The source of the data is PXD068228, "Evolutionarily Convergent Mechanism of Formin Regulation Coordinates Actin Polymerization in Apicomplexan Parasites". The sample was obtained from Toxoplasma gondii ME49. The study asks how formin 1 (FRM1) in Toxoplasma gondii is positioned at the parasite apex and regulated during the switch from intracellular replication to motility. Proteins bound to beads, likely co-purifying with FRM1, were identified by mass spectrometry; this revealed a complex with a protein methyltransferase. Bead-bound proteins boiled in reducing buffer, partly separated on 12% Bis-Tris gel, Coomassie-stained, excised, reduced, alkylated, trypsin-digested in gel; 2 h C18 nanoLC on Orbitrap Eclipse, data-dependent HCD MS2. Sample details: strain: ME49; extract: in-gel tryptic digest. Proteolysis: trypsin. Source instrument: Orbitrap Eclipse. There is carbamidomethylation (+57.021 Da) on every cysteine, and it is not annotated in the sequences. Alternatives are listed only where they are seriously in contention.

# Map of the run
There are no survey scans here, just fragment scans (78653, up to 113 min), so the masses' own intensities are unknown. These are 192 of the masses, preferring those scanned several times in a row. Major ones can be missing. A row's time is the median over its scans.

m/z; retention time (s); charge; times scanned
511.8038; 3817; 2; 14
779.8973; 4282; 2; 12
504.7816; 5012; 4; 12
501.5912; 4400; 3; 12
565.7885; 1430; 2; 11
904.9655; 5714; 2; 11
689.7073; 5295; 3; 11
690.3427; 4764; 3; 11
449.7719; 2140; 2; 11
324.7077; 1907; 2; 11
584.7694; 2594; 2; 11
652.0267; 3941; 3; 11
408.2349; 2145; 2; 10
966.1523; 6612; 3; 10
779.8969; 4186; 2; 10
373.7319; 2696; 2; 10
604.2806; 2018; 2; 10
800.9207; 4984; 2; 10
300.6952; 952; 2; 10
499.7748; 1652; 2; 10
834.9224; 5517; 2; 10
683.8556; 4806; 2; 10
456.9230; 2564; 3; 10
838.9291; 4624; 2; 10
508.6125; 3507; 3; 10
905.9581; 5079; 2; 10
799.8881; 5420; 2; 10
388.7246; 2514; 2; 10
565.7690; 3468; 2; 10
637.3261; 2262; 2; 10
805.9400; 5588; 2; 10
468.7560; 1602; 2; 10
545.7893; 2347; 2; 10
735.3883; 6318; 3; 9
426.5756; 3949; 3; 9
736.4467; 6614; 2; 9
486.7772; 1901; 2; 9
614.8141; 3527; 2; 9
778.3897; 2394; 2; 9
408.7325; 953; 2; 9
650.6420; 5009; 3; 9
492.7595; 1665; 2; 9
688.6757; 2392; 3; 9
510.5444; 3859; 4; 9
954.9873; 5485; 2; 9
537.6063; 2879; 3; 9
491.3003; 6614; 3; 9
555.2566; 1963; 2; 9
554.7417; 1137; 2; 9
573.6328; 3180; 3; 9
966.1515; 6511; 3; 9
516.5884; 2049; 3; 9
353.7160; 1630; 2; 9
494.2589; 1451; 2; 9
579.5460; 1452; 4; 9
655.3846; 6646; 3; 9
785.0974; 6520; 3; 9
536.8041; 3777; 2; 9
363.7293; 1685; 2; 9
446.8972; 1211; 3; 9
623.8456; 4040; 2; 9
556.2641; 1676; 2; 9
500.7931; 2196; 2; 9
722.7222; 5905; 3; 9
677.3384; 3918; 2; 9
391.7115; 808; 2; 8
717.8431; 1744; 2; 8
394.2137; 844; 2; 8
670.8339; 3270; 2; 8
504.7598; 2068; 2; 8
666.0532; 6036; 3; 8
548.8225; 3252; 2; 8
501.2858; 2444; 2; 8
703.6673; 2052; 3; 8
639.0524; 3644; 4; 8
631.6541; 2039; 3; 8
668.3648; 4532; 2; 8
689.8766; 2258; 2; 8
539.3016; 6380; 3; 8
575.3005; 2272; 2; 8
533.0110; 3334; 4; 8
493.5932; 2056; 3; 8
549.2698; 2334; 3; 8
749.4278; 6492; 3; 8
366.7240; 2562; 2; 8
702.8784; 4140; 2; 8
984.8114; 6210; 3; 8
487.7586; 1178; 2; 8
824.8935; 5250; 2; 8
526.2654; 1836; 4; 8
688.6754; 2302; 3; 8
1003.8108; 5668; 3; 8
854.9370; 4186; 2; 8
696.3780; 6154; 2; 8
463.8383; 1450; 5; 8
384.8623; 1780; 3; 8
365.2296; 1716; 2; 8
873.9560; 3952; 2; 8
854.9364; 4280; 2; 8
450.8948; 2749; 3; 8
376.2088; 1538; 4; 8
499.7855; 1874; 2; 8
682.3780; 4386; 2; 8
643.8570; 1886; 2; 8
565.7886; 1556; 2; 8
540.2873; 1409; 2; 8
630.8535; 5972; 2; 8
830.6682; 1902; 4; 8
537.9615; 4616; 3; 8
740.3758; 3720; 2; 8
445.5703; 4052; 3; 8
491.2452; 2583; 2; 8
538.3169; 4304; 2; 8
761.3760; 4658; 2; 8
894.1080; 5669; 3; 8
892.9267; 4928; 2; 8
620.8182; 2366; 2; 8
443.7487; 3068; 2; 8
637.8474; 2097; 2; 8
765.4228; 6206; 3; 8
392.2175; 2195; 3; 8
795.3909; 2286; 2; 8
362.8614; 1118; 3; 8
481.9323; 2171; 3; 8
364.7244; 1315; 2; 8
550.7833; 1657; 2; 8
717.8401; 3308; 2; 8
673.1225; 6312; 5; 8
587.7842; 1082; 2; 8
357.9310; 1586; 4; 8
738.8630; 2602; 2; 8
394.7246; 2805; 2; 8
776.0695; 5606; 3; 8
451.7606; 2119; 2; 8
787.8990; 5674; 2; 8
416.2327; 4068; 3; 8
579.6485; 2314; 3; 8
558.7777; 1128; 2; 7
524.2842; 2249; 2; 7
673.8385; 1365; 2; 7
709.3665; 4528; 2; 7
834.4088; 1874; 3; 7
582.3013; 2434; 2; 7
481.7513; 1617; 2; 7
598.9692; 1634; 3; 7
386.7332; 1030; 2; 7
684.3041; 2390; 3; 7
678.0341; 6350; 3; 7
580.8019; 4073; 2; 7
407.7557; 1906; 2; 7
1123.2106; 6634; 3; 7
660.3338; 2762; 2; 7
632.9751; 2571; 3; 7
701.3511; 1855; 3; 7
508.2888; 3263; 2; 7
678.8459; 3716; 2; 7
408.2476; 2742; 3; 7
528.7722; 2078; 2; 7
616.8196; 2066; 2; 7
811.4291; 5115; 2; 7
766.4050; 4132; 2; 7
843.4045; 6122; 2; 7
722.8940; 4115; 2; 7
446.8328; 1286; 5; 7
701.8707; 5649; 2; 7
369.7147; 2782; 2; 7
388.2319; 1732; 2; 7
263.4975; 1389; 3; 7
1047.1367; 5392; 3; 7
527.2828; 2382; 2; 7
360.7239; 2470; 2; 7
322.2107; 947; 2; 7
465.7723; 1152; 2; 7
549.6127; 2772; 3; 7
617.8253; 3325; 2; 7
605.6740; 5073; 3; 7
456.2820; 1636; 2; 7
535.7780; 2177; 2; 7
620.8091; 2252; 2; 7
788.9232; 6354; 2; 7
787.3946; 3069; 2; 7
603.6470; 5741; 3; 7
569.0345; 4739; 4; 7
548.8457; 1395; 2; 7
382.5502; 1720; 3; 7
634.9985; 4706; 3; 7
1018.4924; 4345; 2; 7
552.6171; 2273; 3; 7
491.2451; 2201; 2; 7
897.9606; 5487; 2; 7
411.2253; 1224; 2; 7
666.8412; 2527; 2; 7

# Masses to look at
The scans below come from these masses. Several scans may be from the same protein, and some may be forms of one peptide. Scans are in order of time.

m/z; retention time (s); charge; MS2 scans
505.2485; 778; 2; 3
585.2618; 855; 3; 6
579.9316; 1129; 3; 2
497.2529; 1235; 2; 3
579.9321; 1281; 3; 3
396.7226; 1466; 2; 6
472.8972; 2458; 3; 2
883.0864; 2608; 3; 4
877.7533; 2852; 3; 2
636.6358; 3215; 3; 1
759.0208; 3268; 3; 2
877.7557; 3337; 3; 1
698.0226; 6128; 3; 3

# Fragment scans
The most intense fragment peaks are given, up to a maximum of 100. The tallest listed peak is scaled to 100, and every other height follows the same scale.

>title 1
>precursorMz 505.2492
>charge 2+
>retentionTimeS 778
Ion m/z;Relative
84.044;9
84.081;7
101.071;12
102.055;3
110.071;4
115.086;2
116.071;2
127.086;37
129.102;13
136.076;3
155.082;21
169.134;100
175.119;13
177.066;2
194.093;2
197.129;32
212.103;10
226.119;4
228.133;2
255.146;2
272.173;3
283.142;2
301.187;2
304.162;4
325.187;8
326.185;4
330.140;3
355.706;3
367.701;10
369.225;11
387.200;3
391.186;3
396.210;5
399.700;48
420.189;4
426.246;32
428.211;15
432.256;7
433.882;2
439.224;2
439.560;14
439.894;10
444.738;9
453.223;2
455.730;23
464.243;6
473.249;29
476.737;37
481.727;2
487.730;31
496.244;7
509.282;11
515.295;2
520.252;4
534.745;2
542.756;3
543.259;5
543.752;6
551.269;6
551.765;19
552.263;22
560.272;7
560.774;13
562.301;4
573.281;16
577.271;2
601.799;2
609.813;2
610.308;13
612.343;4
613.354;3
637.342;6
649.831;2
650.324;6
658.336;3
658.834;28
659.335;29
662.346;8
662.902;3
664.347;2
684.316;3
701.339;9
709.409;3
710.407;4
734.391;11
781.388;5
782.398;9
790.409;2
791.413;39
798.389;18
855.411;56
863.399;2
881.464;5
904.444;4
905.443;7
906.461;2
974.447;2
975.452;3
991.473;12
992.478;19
Leading candidate: GPGPQM[+15.9949]GPPR 99%
Source protein: Uncharacterized protein (TGME49_232130, A0A125YLA3)
Fragment ions:
- 84.04: imm. Q-NH3
- 101.07: imm. Q
- 127.09: a2
- 155.08: b2
- 175.12: y1
- 194.09: b3-H2O
- 212.10: b3
- 255.15: y2-NH3
- 272.17: y2
- 283.14: internal-GPQ
- 367.70: y7-CH4SO²⁺
- 369.23: y3
- 391.19: y7-NH3²⁺
- 396.21: y8-CH4SO²⁺
- 399.70: y7²⁺
- 420.19: b5-NH3
- 426.25: y4
- 428.21: y8²⁺
- 444.74: y9-CH4SO²⁺
- 473.25: parent-CH4SO²⁺
- 476.74: y9²⁺
- 496.24: parent-H2O²⁺
- 509.28: y5-CH4SO
- 520.25: b6-CH4SO
- 573.28: y5
- 577.27: b7-CH4SO
- 637.34: y6-CH4SO
- 684.32: y6-NH3
- 701.34: y6
- 734.39: y7-CH4SO
- 791.41: y8-CH4SO
- 798.39: y7
- 855.41: y8

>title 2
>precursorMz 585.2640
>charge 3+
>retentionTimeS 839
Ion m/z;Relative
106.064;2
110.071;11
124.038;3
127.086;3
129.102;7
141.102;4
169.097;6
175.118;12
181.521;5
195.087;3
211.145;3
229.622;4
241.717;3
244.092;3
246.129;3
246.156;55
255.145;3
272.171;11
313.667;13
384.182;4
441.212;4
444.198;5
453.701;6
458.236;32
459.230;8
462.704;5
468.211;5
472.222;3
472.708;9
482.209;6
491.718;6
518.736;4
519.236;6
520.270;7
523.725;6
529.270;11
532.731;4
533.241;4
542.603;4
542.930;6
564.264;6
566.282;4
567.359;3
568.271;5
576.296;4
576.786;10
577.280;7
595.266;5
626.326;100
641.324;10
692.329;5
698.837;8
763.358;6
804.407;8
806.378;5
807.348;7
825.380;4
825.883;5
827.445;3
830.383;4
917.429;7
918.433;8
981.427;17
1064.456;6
Leading candidate: GPM[+15.9949]GHVGGGTGGM[+15.9949]PAPDAR 99%
Source protein: Uncharacterized protein (TGME49_232130, A0A125YLA3)
Fragment ions:
- 110.07: imm. H
- 127.09: a2
- 141.10: internal-PA-CO
- 169.10: internal-PA
- 175.12: y1
- 195.09: internal-GH
- 229.62: y4²⁺
- 246.16: y2
- 313.67: y6²⁺
- 441.21: y4-NH3
- 453.70: b11-H2O²⁺
- 458.24: y4
- 462.70: b11²⁺
- 482.21: b12-H2O²⁺
- 529.27: y5
- 595.27: b6
- 626.33: y6
- 830.38: y8
- 917.43: b12-CH4SO
- 918.43: b12-CH4SO iso1
- 981.43: b12
- 1064.46: b13-CH4SO

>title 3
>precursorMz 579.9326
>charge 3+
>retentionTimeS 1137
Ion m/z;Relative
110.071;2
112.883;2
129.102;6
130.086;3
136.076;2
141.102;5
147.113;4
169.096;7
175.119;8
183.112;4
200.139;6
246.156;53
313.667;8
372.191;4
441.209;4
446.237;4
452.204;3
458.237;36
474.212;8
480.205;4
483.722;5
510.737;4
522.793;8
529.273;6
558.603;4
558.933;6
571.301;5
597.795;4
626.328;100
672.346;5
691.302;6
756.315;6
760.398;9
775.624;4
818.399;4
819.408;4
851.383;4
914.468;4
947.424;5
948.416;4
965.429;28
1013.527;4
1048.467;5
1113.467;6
Against scan 2, the neutral mass is about 15.99 Da lighter. Shared peaks include that scan's y1, y2, y4, y5, y6 and y6²⁺. Shifted by that mass: that scan's b12 to 965.43.
Leading candidate: GPMGHVGGGTGGM[+15.9949]PAPDAR 90%
Source protein: Uncharacterized protein (TGME49_232130, A0A125YLA3)
Fragment ions:
- 110.07: imm. H
- 141.10: internal-PA-CO
- 169.10: internal-PA
- 175.12: y1
- 246.16: y2
- 313.67: y6²⁺
- 441.21: y4-NH3
- 458.24: y4
- 474.21: b12-H2O²⁺
- 480.21: b5
- 529.27: y5
- 558.60: parent-CH4SO³⁺
- 558.93: parent-CH4SO³⁺ iso1
- 626.33: y6
- 851.38: b10
- 947.42: b12-H2O
- 965.43: b12
- 1048.47: b13-CH4SO

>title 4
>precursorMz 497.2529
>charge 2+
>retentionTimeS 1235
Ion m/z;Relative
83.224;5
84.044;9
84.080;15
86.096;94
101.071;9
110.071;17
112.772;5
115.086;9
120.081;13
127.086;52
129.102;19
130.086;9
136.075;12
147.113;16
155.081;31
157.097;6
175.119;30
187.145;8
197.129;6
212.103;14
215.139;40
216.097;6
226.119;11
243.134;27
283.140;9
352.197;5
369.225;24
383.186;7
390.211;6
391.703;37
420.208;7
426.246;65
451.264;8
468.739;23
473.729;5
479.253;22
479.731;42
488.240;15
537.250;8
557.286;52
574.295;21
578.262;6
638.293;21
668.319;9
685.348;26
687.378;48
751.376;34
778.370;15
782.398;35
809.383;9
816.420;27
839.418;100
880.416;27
Against scan 1, this peptide measures about 15.99 Da lighter. The peaks in common include scan 1's b2, b3, y1, y3 and y4. Shifted by that mass, divided by the ion's charge: scan 1's y5 to 557.29, y6 to 685.35, y7 to 782.40, y7²⁺ to 391.70, y8 to 839.42.
Leading candidate: GPGPQMGPPR 99%
Source protein: Uncharacterized protein (TGME49_232130, A0A125YLA3)
Fragment ions:
- 84.04: imm. Q-NH3
- 101.07: imm. Q
- 127.09: a2
- 155.08: b2
- 175.12: y1
- 212.10: b3
- 226.12: internal-PQ
- 283.14: internal-GPQ
- 352.20: y3-NH3
- 369.23: y3
- 383.19: y7-NH3²⁺
- 391.70: y7²⁺
- 426.25: y4
- 468.74: y9²⁺
- 488.24: parent-H2O²⁺
- 557.29: y5
- 668.32: y6-NH3
- 685.35: y6
- 782.40: y7
- 839.42: y8

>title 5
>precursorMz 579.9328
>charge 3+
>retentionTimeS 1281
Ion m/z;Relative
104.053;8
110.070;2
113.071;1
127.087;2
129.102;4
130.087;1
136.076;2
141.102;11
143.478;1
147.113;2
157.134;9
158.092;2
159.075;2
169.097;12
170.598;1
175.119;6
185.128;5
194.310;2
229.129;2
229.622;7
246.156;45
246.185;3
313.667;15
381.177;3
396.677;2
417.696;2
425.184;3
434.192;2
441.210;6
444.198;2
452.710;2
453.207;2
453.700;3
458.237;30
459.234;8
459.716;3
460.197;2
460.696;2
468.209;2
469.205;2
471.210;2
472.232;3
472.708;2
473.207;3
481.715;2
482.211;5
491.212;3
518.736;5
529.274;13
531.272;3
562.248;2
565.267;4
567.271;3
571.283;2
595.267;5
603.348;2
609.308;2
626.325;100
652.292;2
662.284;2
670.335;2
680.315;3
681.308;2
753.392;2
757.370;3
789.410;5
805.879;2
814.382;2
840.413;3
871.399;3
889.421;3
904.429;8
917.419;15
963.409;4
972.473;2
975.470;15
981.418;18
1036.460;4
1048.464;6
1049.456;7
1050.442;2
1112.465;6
Same precursor as scan 3, but 2 min later. A modification may sit on another residue here, which would move the fragments between the two sites. The peaks in common include that scan's y1, y2, y4, y5, y6 and y6²⁺.
Leading candidate: GPM[+15.9949]GHVGGGTGGMPAPDAR 99%
Source protein: Uncharacterized protein (TGME49_232130, A0A125YLA3)
Fragment ions:
- 104.05: imm. M
- 110.07: imm. H
- 127.09: a2
- 141.10: internal-PA-CO
- 158.09: y1-NH3
- 159.08: internal-GT
- 169.10: internal-PA
- 175.12: y1
- 229.13: y2-NH3
- 229.62: y4²⁺
- 246.16: y2
- 313.67: y6²⁺
- 381.18: internal-PAPD
- 425.18: b10-H2O²⁺
- 434.19: b10²⁺
- 441.21: y4-NH3
- 453.70: b11-H2O²⁺
- 458.24: y4
- 482.21: b12-H2O²⁺
- 491.21: b12²⁺
- 529.27: y5
- 531.27: b6-CH4SO
- 567.27: a6
- 595.27: b6
- 609.31: y6-NH3
- 626.33: y6
- 652.29: b7
- 757.37: y7
- 814.38: y8
- 871.40: y9
- 917.42: b12-CH4SO
- 963.41: b12-H2O
- 972.47: y10
- 981.42: b12
- 1048.46: b13-CH4SO
- 1112.47: b13

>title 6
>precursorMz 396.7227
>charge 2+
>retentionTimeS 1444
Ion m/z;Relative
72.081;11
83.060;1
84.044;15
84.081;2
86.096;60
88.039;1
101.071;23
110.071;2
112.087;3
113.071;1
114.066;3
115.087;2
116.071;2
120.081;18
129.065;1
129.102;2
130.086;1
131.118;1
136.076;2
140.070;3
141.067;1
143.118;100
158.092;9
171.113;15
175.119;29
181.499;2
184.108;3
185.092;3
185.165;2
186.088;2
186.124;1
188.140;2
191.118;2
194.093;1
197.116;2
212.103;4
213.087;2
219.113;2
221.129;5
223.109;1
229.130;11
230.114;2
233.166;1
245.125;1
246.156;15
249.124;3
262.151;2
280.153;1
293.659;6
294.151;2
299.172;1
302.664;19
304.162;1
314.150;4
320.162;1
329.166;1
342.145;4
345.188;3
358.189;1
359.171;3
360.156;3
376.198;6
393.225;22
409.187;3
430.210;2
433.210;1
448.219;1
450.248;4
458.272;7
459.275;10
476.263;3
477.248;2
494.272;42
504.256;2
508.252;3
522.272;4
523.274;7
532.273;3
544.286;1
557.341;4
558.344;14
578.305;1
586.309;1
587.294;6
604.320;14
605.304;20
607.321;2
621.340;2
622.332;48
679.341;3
Leading candidate: GLQTFAR 99%
Source protein: Uncharacterized protein (TGME49_232130, A0A125YLA3)
Fragment ions:
- 84.04: imm. Q-NH3
- 86.10: imm. L/I
- 101.07: imm. Q
- 112.09: imm. R-NH3
- 120.08: imm. F
- 143.12: a2
- 158.09: y1-NH3
- 171.11: b2
- 175.12: y1
- 191.12: internal-FA-CO
- 212.10: internal-QT-H2O
- 219.11: internal-FA
- 221.13: internal-TF-CO
- 229.13: y2-NH3
- 230.11: internal-QT
- 246.16: y2
- 249.12: internal-TF
- 299.17: b3
- 302.66: y5-H2O²⁺
- 320.16: internal-TFA
- 376.20: y3-NH3
- 393.23: y3
- 448.22: internal-QTFA
- 476.26: y4-H2O
- 477.25: y4-NH3
- 494.27: y4
- 604.32: y5-H2O
- 605.30: y5-NH3
- 622.33: y5

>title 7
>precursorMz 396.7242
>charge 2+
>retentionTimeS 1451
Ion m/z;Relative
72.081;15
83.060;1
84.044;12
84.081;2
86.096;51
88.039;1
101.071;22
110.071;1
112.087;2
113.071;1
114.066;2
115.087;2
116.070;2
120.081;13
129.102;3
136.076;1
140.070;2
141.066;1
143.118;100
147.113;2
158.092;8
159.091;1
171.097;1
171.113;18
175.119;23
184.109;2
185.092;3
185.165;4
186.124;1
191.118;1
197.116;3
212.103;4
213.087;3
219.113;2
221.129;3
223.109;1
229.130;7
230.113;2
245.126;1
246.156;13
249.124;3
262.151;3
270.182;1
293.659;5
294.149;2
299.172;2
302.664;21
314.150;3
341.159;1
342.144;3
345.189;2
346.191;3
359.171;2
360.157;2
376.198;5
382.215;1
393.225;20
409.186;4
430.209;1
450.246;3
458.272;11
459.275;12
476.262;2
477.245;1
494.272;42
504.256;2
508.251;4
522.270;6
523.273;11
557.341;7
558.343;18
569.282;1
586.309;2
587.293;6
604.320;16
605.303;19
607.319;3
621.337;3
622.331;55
Same precursor as scan 6 and at about the same time. Shared peaks include scan 6's b2, b3, y1, y2, y3, y4 and y5.
Leading candidate: GLQTFAR 90%
Source protein: Uncharacterized protein (TGME49_232130, A0A125YLA3)
Fragment ions:
- 84.04: imm. Q-NH3
- 86.10: imm. L/I
- 101.07: imm. Q
- 112.09: imm. R-NH3
- 120.08: imm. F
- 143.12: a2
- 158.09: y1-NH3
- 171.11: b2
- 175.12: y1
- 191.12: internal-FA-CO
- 212.10: internal-QT-H2O
- 219.11: internal-FA
- 221.13: internal-TF-CO
- 229.13: y2-NH3
- 230.11: internal-QT
- 246.16: y2
- 249.12: internal-TF
- 299.17: b3
- 302.66: y5-H2O²⁺
- 376.20: y3-NH3
- 393.23: y3
- 476.26: y4-H2O
- 477.25: y4-NH3
- 494.27: y4
- 604.32: y5-H2O
- 605.30: y5-NH3
- 622.33: y5

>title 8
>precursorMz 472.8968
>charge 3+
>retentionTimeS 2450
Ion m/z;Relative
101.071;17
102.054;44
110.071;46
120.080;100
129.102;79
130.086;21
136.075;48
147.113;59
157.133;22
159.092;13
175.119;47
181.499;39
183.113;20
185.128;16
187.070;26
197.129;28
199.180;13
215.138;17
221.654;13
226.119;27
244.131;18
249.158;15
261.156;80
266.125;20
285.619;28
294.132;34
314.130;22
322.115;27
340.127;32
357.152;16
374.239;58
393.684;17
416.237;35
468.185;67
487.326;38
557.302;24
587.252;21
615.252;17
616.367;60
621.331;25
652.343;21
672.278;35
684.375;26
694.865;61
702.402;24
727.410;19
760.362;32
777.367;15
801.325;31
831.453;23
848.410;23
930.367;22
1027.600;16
Leading candidate: SDHQFGEEILNK 99%
Source protein: Uncharacterized protein (TGME49_232130, A0A125YLA3)
Fragment ions:
- 101.07: imm. Q
- 102.05: imm. E
- 110.07: imm. H
- 120.08: imm. F
- 129.10: y1-H2O
- 130.09: y1-NH3
- 147.11: y1
- 187.07: internal-GE
- 244.13: y2-NH3
- 261.16: y2
- 266.13: internal-HQ
- 322.12: b3-H2O
- 340.13: b3
- 374.24: y3
- 468.19: b4
- 487.33: y4
- 615.25: b5
- 616.37: y5
- 672.28: b6
- 727.41: y6-H2O
- 801.33: b7
- 930.37: b8

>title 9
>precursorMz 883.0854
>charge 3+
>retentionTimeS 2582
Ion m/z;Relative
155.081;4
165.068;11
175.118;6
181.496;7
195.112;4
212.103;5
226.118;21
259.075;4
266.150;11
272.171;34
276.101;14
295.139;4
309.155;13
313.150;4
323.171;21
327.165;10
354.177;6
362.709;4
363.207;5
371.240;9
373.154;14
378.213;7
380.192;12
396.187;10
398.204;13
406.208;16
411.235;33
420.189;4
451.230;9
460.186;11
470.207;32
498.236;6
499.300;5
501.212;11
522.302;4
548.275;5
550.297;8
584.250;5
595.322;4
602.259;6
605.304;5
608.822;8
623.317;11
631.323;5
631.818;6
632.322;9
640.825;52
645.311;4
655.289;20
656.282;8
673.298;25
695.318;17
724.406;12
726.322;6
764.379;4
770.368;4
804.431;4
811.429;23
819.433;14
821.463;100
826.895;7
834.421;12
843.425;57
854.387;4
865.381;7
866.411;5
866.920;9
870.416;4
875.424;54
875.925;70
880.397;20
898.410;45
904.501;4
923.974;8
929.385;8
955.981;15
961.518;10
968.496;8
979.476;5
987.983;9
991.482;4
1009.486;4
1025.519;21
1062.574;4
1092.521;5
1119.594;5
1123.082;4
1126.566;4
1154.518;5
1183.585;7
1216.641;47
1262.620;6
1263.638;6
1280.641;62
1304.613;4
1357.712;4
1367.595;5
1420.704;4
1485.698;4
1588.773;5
Leading candidate: M[+15.9949]QPQTAPGAPPAGM[+31.9898]PGTGMPPQQVPR 60%; M[+15.9949]QPQTAPGAPPAGMPGTGM[+31.9898]PPQQVPR 25%
Too few site-determining ions to place the modification firmly.
Source protein: Uncharacterized protein (TGME49_232130, A0A125YLA3)
Fragment ions under the best match:
- 175.12: y1
- 212.10: b2-CH4SO
- 226.12: internal-APG
- 259.08: b2-NH3
- 266.15: internal-APP
- 272.17: y2
- 276.10: b2
- 309.16: b3-CH4SO
- 313.15: internal-PGTG
- 323.17: internal-PPQ
- 327.17: internal-PQT
- 354.18: internal-QPQ
- 362.71: y6²⁺
- 371.24: y3
- 373.15: b3
- 398.20: internal-PQTA
- 411.24: y7²⁺
- 451.23: internal-PPQQ
- 499.30: y4
- 501.21: b4
- 550.30: internal-PPQQV
- 584.25: b5-H2O
- 602.26: b5
- 655.29: b6-H2O
- 673.30: b6
- 724.41: y6
- 804.43: y7-NH3
- 821.46: y7
- 826.90: y16²⁺
- 866.41: y17-H2O²⁺
- 870.42: a9
- 875.42: y17²⁺
- 875.93: y17²⁺ iso1
- 880.40: b9-H2O
- 898.41: b9
- 979.48: y20-NH3²⁺
- 987.98: y20²⁺
- 1092.52: b11

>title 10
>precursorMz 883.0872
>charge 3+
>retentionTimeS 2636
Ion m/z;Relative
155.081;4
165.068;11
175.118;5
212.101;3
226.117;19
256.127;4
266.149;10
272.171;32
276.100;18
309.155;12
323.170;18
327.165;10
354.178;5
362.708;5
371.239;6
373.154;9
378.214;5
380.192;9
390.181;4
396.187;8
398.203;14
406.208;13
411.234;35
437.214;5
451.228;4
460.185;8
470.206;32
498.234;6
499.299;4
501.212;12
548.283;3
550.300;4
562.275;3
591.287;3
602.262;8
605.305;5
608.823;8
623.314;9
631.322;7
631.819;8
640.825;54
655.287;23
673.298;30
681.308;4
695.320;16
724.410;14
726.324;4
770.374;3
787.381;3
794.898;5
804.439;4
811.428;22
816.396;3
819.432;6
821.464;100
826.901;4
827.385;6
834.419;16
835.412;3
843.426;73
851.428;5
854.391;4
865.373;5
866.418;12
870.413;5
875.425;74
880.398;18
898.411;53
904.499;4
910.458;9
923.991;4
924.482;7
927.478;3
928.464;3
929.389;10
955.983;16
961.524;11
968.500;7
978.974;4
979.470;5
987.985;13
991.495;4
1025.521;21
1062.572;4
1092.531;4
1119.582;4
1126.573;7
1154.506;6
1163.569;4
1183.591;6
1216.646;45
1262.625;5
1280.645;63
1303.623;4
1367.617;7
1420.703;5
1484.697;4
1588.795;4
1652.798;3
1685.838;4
Leading candidate: M[+15.9949]QPQTAPGAPPAGM[+31.9898]PGTGMPPQQVPR 55%; M[+15.9949]QPQTAPGAPPAGMPGTGM[+31.9898]PPQQVPR 35%
Too few site-determining ions to place the modification firmly.
Source protein: Uncharacterized protein (TGME49_232130, A0A125YLA3)
Fragment ions under the best match:
- 155.08: internal-PG
- 175.12: y1
- 212.10: b2-CH4SO
- 226.12: internal-QP
- 256.13: internal-PGT
- 266.15: internal-APP
- 272.17: y2
- 276.10: b2
- 309.16: b3-CH4SO
- 323.17: internal-PPQ
- 327.17: internal-PQT
- 354.18: internal-QPQ
- 362.71: y6²⁺
- 371.24: y3
- 373.15: b3
- 398.20: internal-PQTA
- 411.23: y7²⁺
- 437.21: b4-CH4SO
- 451.23: internal-PPQQ
- 499.30: y4
- 501.21: b4
- 550.30: internal-PPQQV
- 602.26: b5
- 655.29: b6-H2O
- 673.30: b6
- 724.41: y6
- 804.44: y7-NH3
- 821.46: y7
- 826.90: y16²⁺
- 827.39: b8
- 866.42: y17-H2O²⁺
- 870.41: a9
- 875.43: y17²⁺
- 880.40: b9-H2O
- 898.41: b9
- 978.97: y20-H2O²⁺
- 979.47: y20-NH3²⁺
- 987.99: y20²⁺
- 1092.53: b11
- 1163.57: b12
- 1484.70: y14
- 1652.80: y16

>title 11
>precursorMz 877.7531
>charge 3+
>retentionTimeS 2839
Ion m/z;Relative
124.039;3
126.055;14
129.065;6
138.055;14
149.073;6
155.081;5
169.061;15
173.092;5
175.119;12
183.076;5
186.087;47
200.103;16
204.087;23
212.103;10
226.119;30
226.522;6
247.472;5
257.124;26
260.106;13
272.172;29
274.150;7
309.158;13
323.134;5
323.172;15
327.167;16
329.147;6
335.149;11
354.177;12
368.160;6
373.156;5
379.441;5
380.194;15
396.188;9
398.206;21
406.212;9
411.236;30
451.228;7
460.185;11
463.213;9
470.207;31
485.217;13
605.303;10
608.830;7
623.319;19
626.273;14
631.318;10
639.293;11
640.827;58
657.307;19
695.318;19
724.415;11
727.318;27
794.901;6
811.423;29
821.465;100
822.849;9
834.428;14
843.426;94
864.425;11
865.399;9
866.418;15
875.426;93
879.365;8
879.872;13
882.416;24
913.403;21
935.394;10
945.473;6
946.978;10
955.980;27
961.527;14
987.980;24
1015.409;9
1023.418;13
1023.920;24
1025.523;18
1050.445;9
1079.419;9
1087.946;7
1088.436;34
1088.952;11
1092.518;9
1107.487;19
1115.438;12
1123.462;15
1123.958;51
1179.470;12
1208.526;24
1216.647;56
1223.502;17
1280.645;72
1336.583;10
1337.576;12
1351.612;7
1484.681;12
Leading candidate: MQPQTAPGAPPAGM[+15.9949]PGTGM[+15.9949]PPQQVPR 90%
Source protein: Uncharacterized protein (TGME49_232130, A0A125YLA3)
Fragment ions:
- 175.12: y1
- 226.12: internal-APG
- 260.11: b2
- 272.17: y2
- 309.16: internal-PQT-H2O
- 323.17: internal-PPQ
- 327.17: internal-PQT
- 354.18: internal-QPQ
- 373.16: internal-PAGM[+15.9949]
- 398.21: internal-PQTA
- 411.24: y7²⁺
- 451.23: internal-PPQQ
- 460.19: internal-PGTGM[+15.9949]
- 470.21: internal-M[+15.9949]PPQ
- 485.22: b4
- 608.83: y12-CH4SO²⁺
- 639.29: b6-H2O
- 640.83: y12²⁺
- 657.31: b6
- 724.42: y6
- 821.47: y7
- 843.43: y17-CH4SO²⁺
- 865.40: b9-NH3
- 866.42: y17-H2O²⁺
- 875.43: y17²⁺
- 882.42: b9
- 955.98: y20-CH4SO²⁺
- 961.53: y9-CH4SO
- 987.98: y20²⁺
- 1025.52: y9
- 1216.65: y12-CH4SO
- 1280.65: y12
- 1351.61: b14

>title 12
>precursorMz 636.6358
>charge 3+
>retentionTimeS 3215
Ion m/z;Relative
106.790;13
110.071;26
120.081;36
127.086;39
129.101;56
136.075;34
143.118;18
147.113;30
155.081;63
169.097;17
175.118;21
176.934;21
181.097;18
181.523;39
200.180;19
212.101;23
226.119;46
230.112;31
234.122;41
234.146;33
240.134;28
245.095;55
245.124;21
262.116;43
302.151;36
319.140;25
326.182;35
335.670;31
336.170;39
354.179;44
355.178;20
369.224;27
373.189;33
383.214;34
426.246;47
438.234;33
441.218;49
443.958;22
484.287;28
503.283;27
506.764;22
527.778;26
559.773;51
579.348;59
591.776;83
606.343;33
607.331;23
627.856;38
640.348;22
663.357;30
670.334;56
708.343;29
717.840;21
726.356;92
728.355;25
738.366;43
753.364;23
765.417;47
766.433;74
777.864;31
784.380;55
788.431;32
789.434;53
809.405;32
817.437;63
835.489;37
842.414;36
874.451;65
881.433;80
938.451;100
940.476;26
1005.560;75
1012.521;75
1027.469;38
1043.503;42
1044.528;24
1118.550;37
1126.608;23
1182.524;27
Leading candidate: GPAGAPFGAPM[+15.9949]GPGGPM[+15.9949]GPPR 99%
Source protein: Uncharacterized protein (TGME49_232130, A0A125YLA3)
Fragment ions:
- 120.08: imm. F
- 127.09: a2
- 155.08: b2
- 175.12: y1
- 212.10: internal-GPG
- 226.12: b3
- 302.15: internal-PFG
- 326.18: a5
- 335.67: y6²⁺
- 336.17: b5-H2O
- 354.18: b5
- 369.22: y3
- 373.19: internal-GAPF
- 426.25: y4
- 441.22: y9²⁺
- 559.77: y12-CH4SO²⁺
- 591.78: y12²⁺
- 663.36: y7-CH4SO
- 670.33: y6
- 708.34: b9-H2O
- 726.36: b9
- 777.86: y16²⁺
- 784.38: y8
- 817.44: y9-CH4SO
- 874.45: y10-CH4SO
- 881.43: y9
- 938.45: y10
- 1027.47: b12
- 1182.52: y12

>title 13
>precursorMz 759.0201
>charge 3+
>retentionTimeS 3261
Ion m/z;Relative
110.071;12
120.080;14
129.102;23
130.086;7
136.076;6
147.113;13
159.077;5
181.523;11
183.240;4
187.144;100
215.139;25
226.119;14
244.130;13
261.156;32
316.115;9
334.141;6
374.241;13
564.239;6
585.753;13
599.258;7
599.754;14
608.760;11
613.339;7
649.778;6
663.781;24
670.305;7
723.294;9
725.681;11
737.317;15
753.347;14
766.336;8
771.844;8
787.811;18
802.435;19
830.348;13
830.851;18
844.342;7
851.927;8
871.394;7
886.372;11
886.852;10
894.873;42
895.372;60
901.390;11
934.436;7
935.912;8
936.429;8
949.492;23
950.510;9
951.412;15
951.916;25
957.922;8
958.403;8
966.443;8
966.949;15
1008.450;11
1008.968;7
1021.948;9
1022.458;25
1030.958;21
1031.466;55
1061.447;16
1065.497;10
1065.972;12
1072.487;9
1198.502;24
Relative to scan 8, the neutral mass is about 858.37 Da heavier. Recurring here: that scan's y1, y2 and y3. Moved by the same mass: that scan's b3 to 1198.50 (b10 here).
Leading candidate: TLEDDERSDHQFGEEILNK 99%
Source protein: Uncharacterized protein (TGME49_232130, A0A125YLA3)
Fragment ions:
- 110.07: imm. H
- 120.08: imm. F
- 129.10: y1-H2O
- 130.09: y1-NH3
- 147.11: y1
- 187.14: a2
- 215.14: b2
- 244.13: y2-NH3
- 261.16: y2
- 316.12: internal-GEE
- 334.14: internal-FGE
- 374.24: y3
- 599.75: b10²⁺
- 663.78: b11²⁺
- 737.32: b12²⁺
- 753.35: parent-NH3³⁺
- 802.44: y7
- 830.35: b14²⁺
- 830.85: b14²⁺ iso1
- 894.87: b15²⁺
- 895.37: b15²⁺ iso1
- 949.49: y8
- 951.41: b16²⁺
- 951.92: b16²⁺ iso1
- 957.92: y16-NH3²⁺
- 966.44: y16²⁺
- 966.95: y16²⁺ iso1
- 1021.95: y17-H2O²⁺
- 1022.46: y17-NH3²⁺
- 1030.96: y17²⁺
- 1061.45: b9
- 1198.50: b10

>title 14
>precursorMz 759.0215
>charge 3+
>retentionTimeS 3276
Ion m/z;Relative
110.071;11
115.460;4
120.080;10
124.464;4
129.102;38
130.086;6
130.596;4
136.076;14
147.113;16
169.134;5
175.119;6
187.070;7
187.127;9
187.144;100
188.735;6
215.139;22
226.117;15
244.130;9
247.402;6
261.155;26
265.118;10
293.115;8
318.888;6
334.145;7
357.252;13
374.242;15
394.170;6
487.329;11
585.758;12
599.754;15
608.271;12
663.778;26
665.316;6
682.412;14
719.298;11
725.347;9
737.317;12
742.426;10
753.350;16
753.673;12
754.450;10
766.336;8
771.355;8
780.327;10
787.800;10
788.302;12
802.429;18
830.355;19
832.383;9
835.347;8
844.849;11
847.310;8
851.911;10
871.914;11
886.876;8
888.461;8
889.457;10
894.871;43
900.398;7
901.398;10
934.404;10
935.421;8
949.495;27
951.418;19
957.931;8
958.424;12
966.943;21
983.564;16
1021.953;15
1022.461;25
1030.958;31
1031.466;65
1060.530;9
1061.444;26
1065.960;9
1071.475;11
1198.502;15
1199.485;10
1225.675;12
Same precursor as scan 13 and at about the same time. Shared peaks include that scan's b15²⁺, b16²⁺, y1, y2, y3, y7, y8 and y17²⁺.
Leading candidate: TLEDDERSDHQFGEEILNK 99%
Source protein: Uncharacterized protein (TGME49_232130, A0A125YLA3)
Fragment ions:
- 110.07: imm. H
- 120.08: imm. F
- 129.10: y1-H2O
- 130.09: y1-NH3
- 147.11: y1
- 187.07: internal-GE
- 187.14: a2
- 215.14: b2
- 244.13: y2-NH3
- 261.16: y2
- 374.24: y3
- 487.33: y4
- 599.75: b10²⁺
- 663.78: b11²⁺
- 665.32: y11²⁺
- 737.32: b12²⁺
- 753.35: parent-NH3³⁺
- 802.43: y7
- 830.36: b14²⁺
- 894.87: b15²⁺
- 900.40: y15-NH3²⁺
- 949.50: y8
- 951.42: b16²⁺
- 957.93: y16-NH3²⁺
- 1021.95: y17-H2O²⁺
- 1022.46: y17-NH3²⁺
- 1030.96: y17²⁺
- 1031.47: y17²⁺ iso1
- 1060.53: y9-NH3
- 1061.44: b9
- 1198.50: b10

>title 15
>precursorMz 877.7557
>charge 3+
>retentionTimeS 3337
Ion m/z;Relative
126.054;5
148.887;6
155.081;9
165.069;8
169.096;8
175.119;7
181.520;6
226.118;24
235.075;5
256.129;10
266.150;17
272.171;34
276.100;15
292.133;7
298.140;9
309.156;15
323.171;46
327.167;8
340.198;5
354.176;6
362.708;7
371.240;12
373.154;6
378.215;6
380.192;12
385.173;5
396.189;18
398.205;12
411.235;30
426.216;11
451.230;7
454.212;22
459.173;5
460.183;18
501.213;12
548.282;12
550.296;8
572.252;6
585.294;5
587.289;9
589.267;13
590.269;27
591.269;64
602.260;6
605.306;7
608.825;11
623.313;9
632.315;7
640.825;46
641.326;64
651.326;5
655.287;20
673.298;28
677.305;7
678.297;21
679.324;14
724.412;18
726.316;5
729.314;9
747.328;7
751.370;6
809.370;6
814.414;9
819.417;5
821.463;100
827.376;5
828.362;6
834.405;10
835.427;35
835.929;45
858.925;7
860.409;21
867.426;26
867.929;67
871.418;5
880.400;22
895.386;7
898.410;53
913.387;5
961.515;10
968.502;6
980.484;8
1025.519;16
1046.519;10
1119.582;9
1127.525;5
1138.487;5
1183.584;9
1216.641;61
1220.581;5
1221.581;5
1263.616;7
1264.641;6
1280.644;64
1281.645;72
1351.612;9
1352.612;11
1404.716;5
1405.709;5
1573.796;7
Same precursor as scan 11, but 8 min later. A modification may sit on another residue here, which would move the fragments between the two sites. The peaks in common include that scan's y1, y2, y6, y7, y7²⁺, y9, y12 and y12²⁺.
Leading candidate: M[+15.9949]QPQTAPGAPPAGMPGTGM[+15.9949]PPQQVPR 99%
Source protein: Uncharacterized protein (TGME49_232130, A0A125YLA3)
Fragment ions:
- 175.12: y1
- 226.12: internal-APG
- 256.13: internal-PGT
- 266.15: internal-APP
- 272.17: y2
- 276.10: b2
- 309.16: b3-CH4SO
- 323.17: internal-PPQ
- 327.17: internal-PQT
- 354.18: internal-QPQ
- 362.71: y6²⁺
- 371.24: y3
- 373.15: b3
- 398.21: internal-PQTA
- 411.24: y7²⁺
- 451.23: internal-PPQQ
- 454.21: internal-PPAGM
- 460.18: internal-PGTGM[+15.9949]
- 501.21: b4
- 550.30: internal-PPQQV
- 602.26: b5
- 608.83: y12-CH4SO²⁺
- 632.32: y12-NH3²⁺
- 640.83: y12²⁺
- 641.33: y12²⁺ iso1
- 655.29: b6-H2O
- 673.30: b6
- 724.41: y6
- 809.37: b8-H2O
- 821.46: y7
- 827.38: b8
- 835.43: y17-CH4SO²⁺
- 835.93: y17-CH4SO²⁺ iso1
- 867.43: y17²⁺
- 880.40: b9-H2O
- 898.41: b9
- 961.52: y9-CH4SO
- 968.50: y8
- 1025.52: y9
- 1183.58: y11
- 1216.64: y12-CH4SO
- 1220.58: b13
- 1221.58: b13 iso1
- 1263.62: y12-NH3
- 1280.64: y12
- 1281.65: y12 iso1
- 1351.61: b14
- 1352.61: b14 iso1

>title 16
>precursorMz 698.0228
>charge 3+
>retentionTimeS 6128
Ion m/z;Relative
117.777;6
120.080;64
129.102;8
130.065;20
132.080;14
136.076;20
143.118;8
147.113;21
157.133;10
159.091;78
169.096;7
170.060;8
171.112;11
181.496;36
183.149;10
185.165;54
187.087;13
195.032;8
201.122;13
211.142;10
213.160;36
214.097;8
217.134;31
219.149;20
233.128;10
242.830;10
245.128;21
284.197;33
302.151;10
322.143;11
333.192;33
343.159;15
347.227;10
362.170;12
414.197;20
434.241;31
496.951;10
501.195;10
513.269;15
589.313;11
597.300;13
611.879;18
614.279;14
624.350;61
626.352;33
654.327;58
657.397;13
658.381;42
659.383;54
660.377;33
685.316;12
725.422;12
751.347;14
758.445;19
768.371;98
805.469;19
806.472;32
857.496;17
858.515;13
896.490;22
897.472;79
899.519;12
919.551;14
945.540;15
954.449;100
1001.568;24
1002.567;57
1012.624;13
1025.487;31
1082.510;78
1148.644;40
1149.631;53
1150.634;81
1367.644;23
Leading candidate: LVALNDVGDLGAWNGYTWK 99%
Source protein: Uncharacterized protein (TGME49_232130, A0A125YLA3)
Fragment ions:
- 129.10: y1-H2O
- 136.08: imm. Y
- 143.12: internal-VA-CO
- 147.11: y1
- 159.09: imm. W
- 171.11: internal-VA
- 185.17: a2
- 213.16: b2
- 284.20: b3
- 322.14: internal-GYT
- 333.19: y2
- 343.16: internal-LND
- 414.20: internal-ALND
- 434.24: y3
- 597.30: y4
- 626.35: b6
- 654.33: y5
- 725.42: b7
- 751.35: y6-NH3
- 768.37: y6
- 897.47: b9
- 954.45: y7
- 1025.49: y8
- 1082.51: y9
- 1367.64: y12

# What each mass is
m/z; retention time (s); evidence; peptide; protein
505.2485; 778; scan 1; GPGPQM[+15.9949]GPPR; Uncharacterized protein (A0A125YLA3)
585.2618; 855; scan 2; GPM[+15.9949]GHVGGGTGGM[+15.9949]PAPDAR; Uncharacterized protein (A0A125YLA3)
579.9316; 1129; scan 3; GPMGHVGGGTGGM[+15.9949]PAPDAR; Uncharacterized protein (A0A125YLA3)
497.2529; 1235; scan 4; GPGPQMGPPR; Uncharacterized protein (A0A125YLA3)
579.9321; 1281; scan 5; GPM[+15.9949]GHVGGGTGGMPAPDAR; Uncharacterized protein (A0A125YLA3)
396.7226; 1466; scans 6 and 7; GLQTFAR; Uncharacterized protein (A0A125YLA3)
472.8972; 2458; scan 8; SDHQFGEEILNK; Uncharacterized protein (A0A125YLA3)
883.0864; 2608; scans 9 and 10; M[+15.9949]QPQTAPGAPPAGM[+31.9898]PGTGMPPQQVPR (site uncertain); Uncharacterized protein (A0A125YLA3)
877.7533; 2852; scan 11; MQPQTAPGAPPAGM[+15.9949]PGTGM[+15.9949]PPQQVPR; Uncharacterized protein (A0A125YLA3)
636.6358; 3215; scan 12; GPAGAPFGAPM[+15.9949]GPGGPM[+15.9949]GPPR; Uncharacterized protein (A0A125YLA3)
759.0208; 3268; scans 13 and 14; TLEDDERSDHQFGEEILNK; Uncharacterized protein (A0A125YLA3)
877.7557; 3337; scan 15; M[+15.9949]QPQTAPGAPPAGMPGTGM[+15.9949]PPQQVPR; Uncharacterized protein (A0A125YLA3)
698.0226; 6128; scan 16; LVALNDVGDLGAWNGYTWK; Uncharacterized protein (A0A125YLA3)

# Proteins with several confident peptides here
- Scans 1, 2, 3, 4, 5, 6, 7, 8, 9, 10, 11, 12, 13, 14, 15 and 16: 8 peptides of Uncharacterized protein (TGME49_232130, A0A125YLA3). These scans cover residues 37-67, 122-166 and 192-236 of its 446 residues.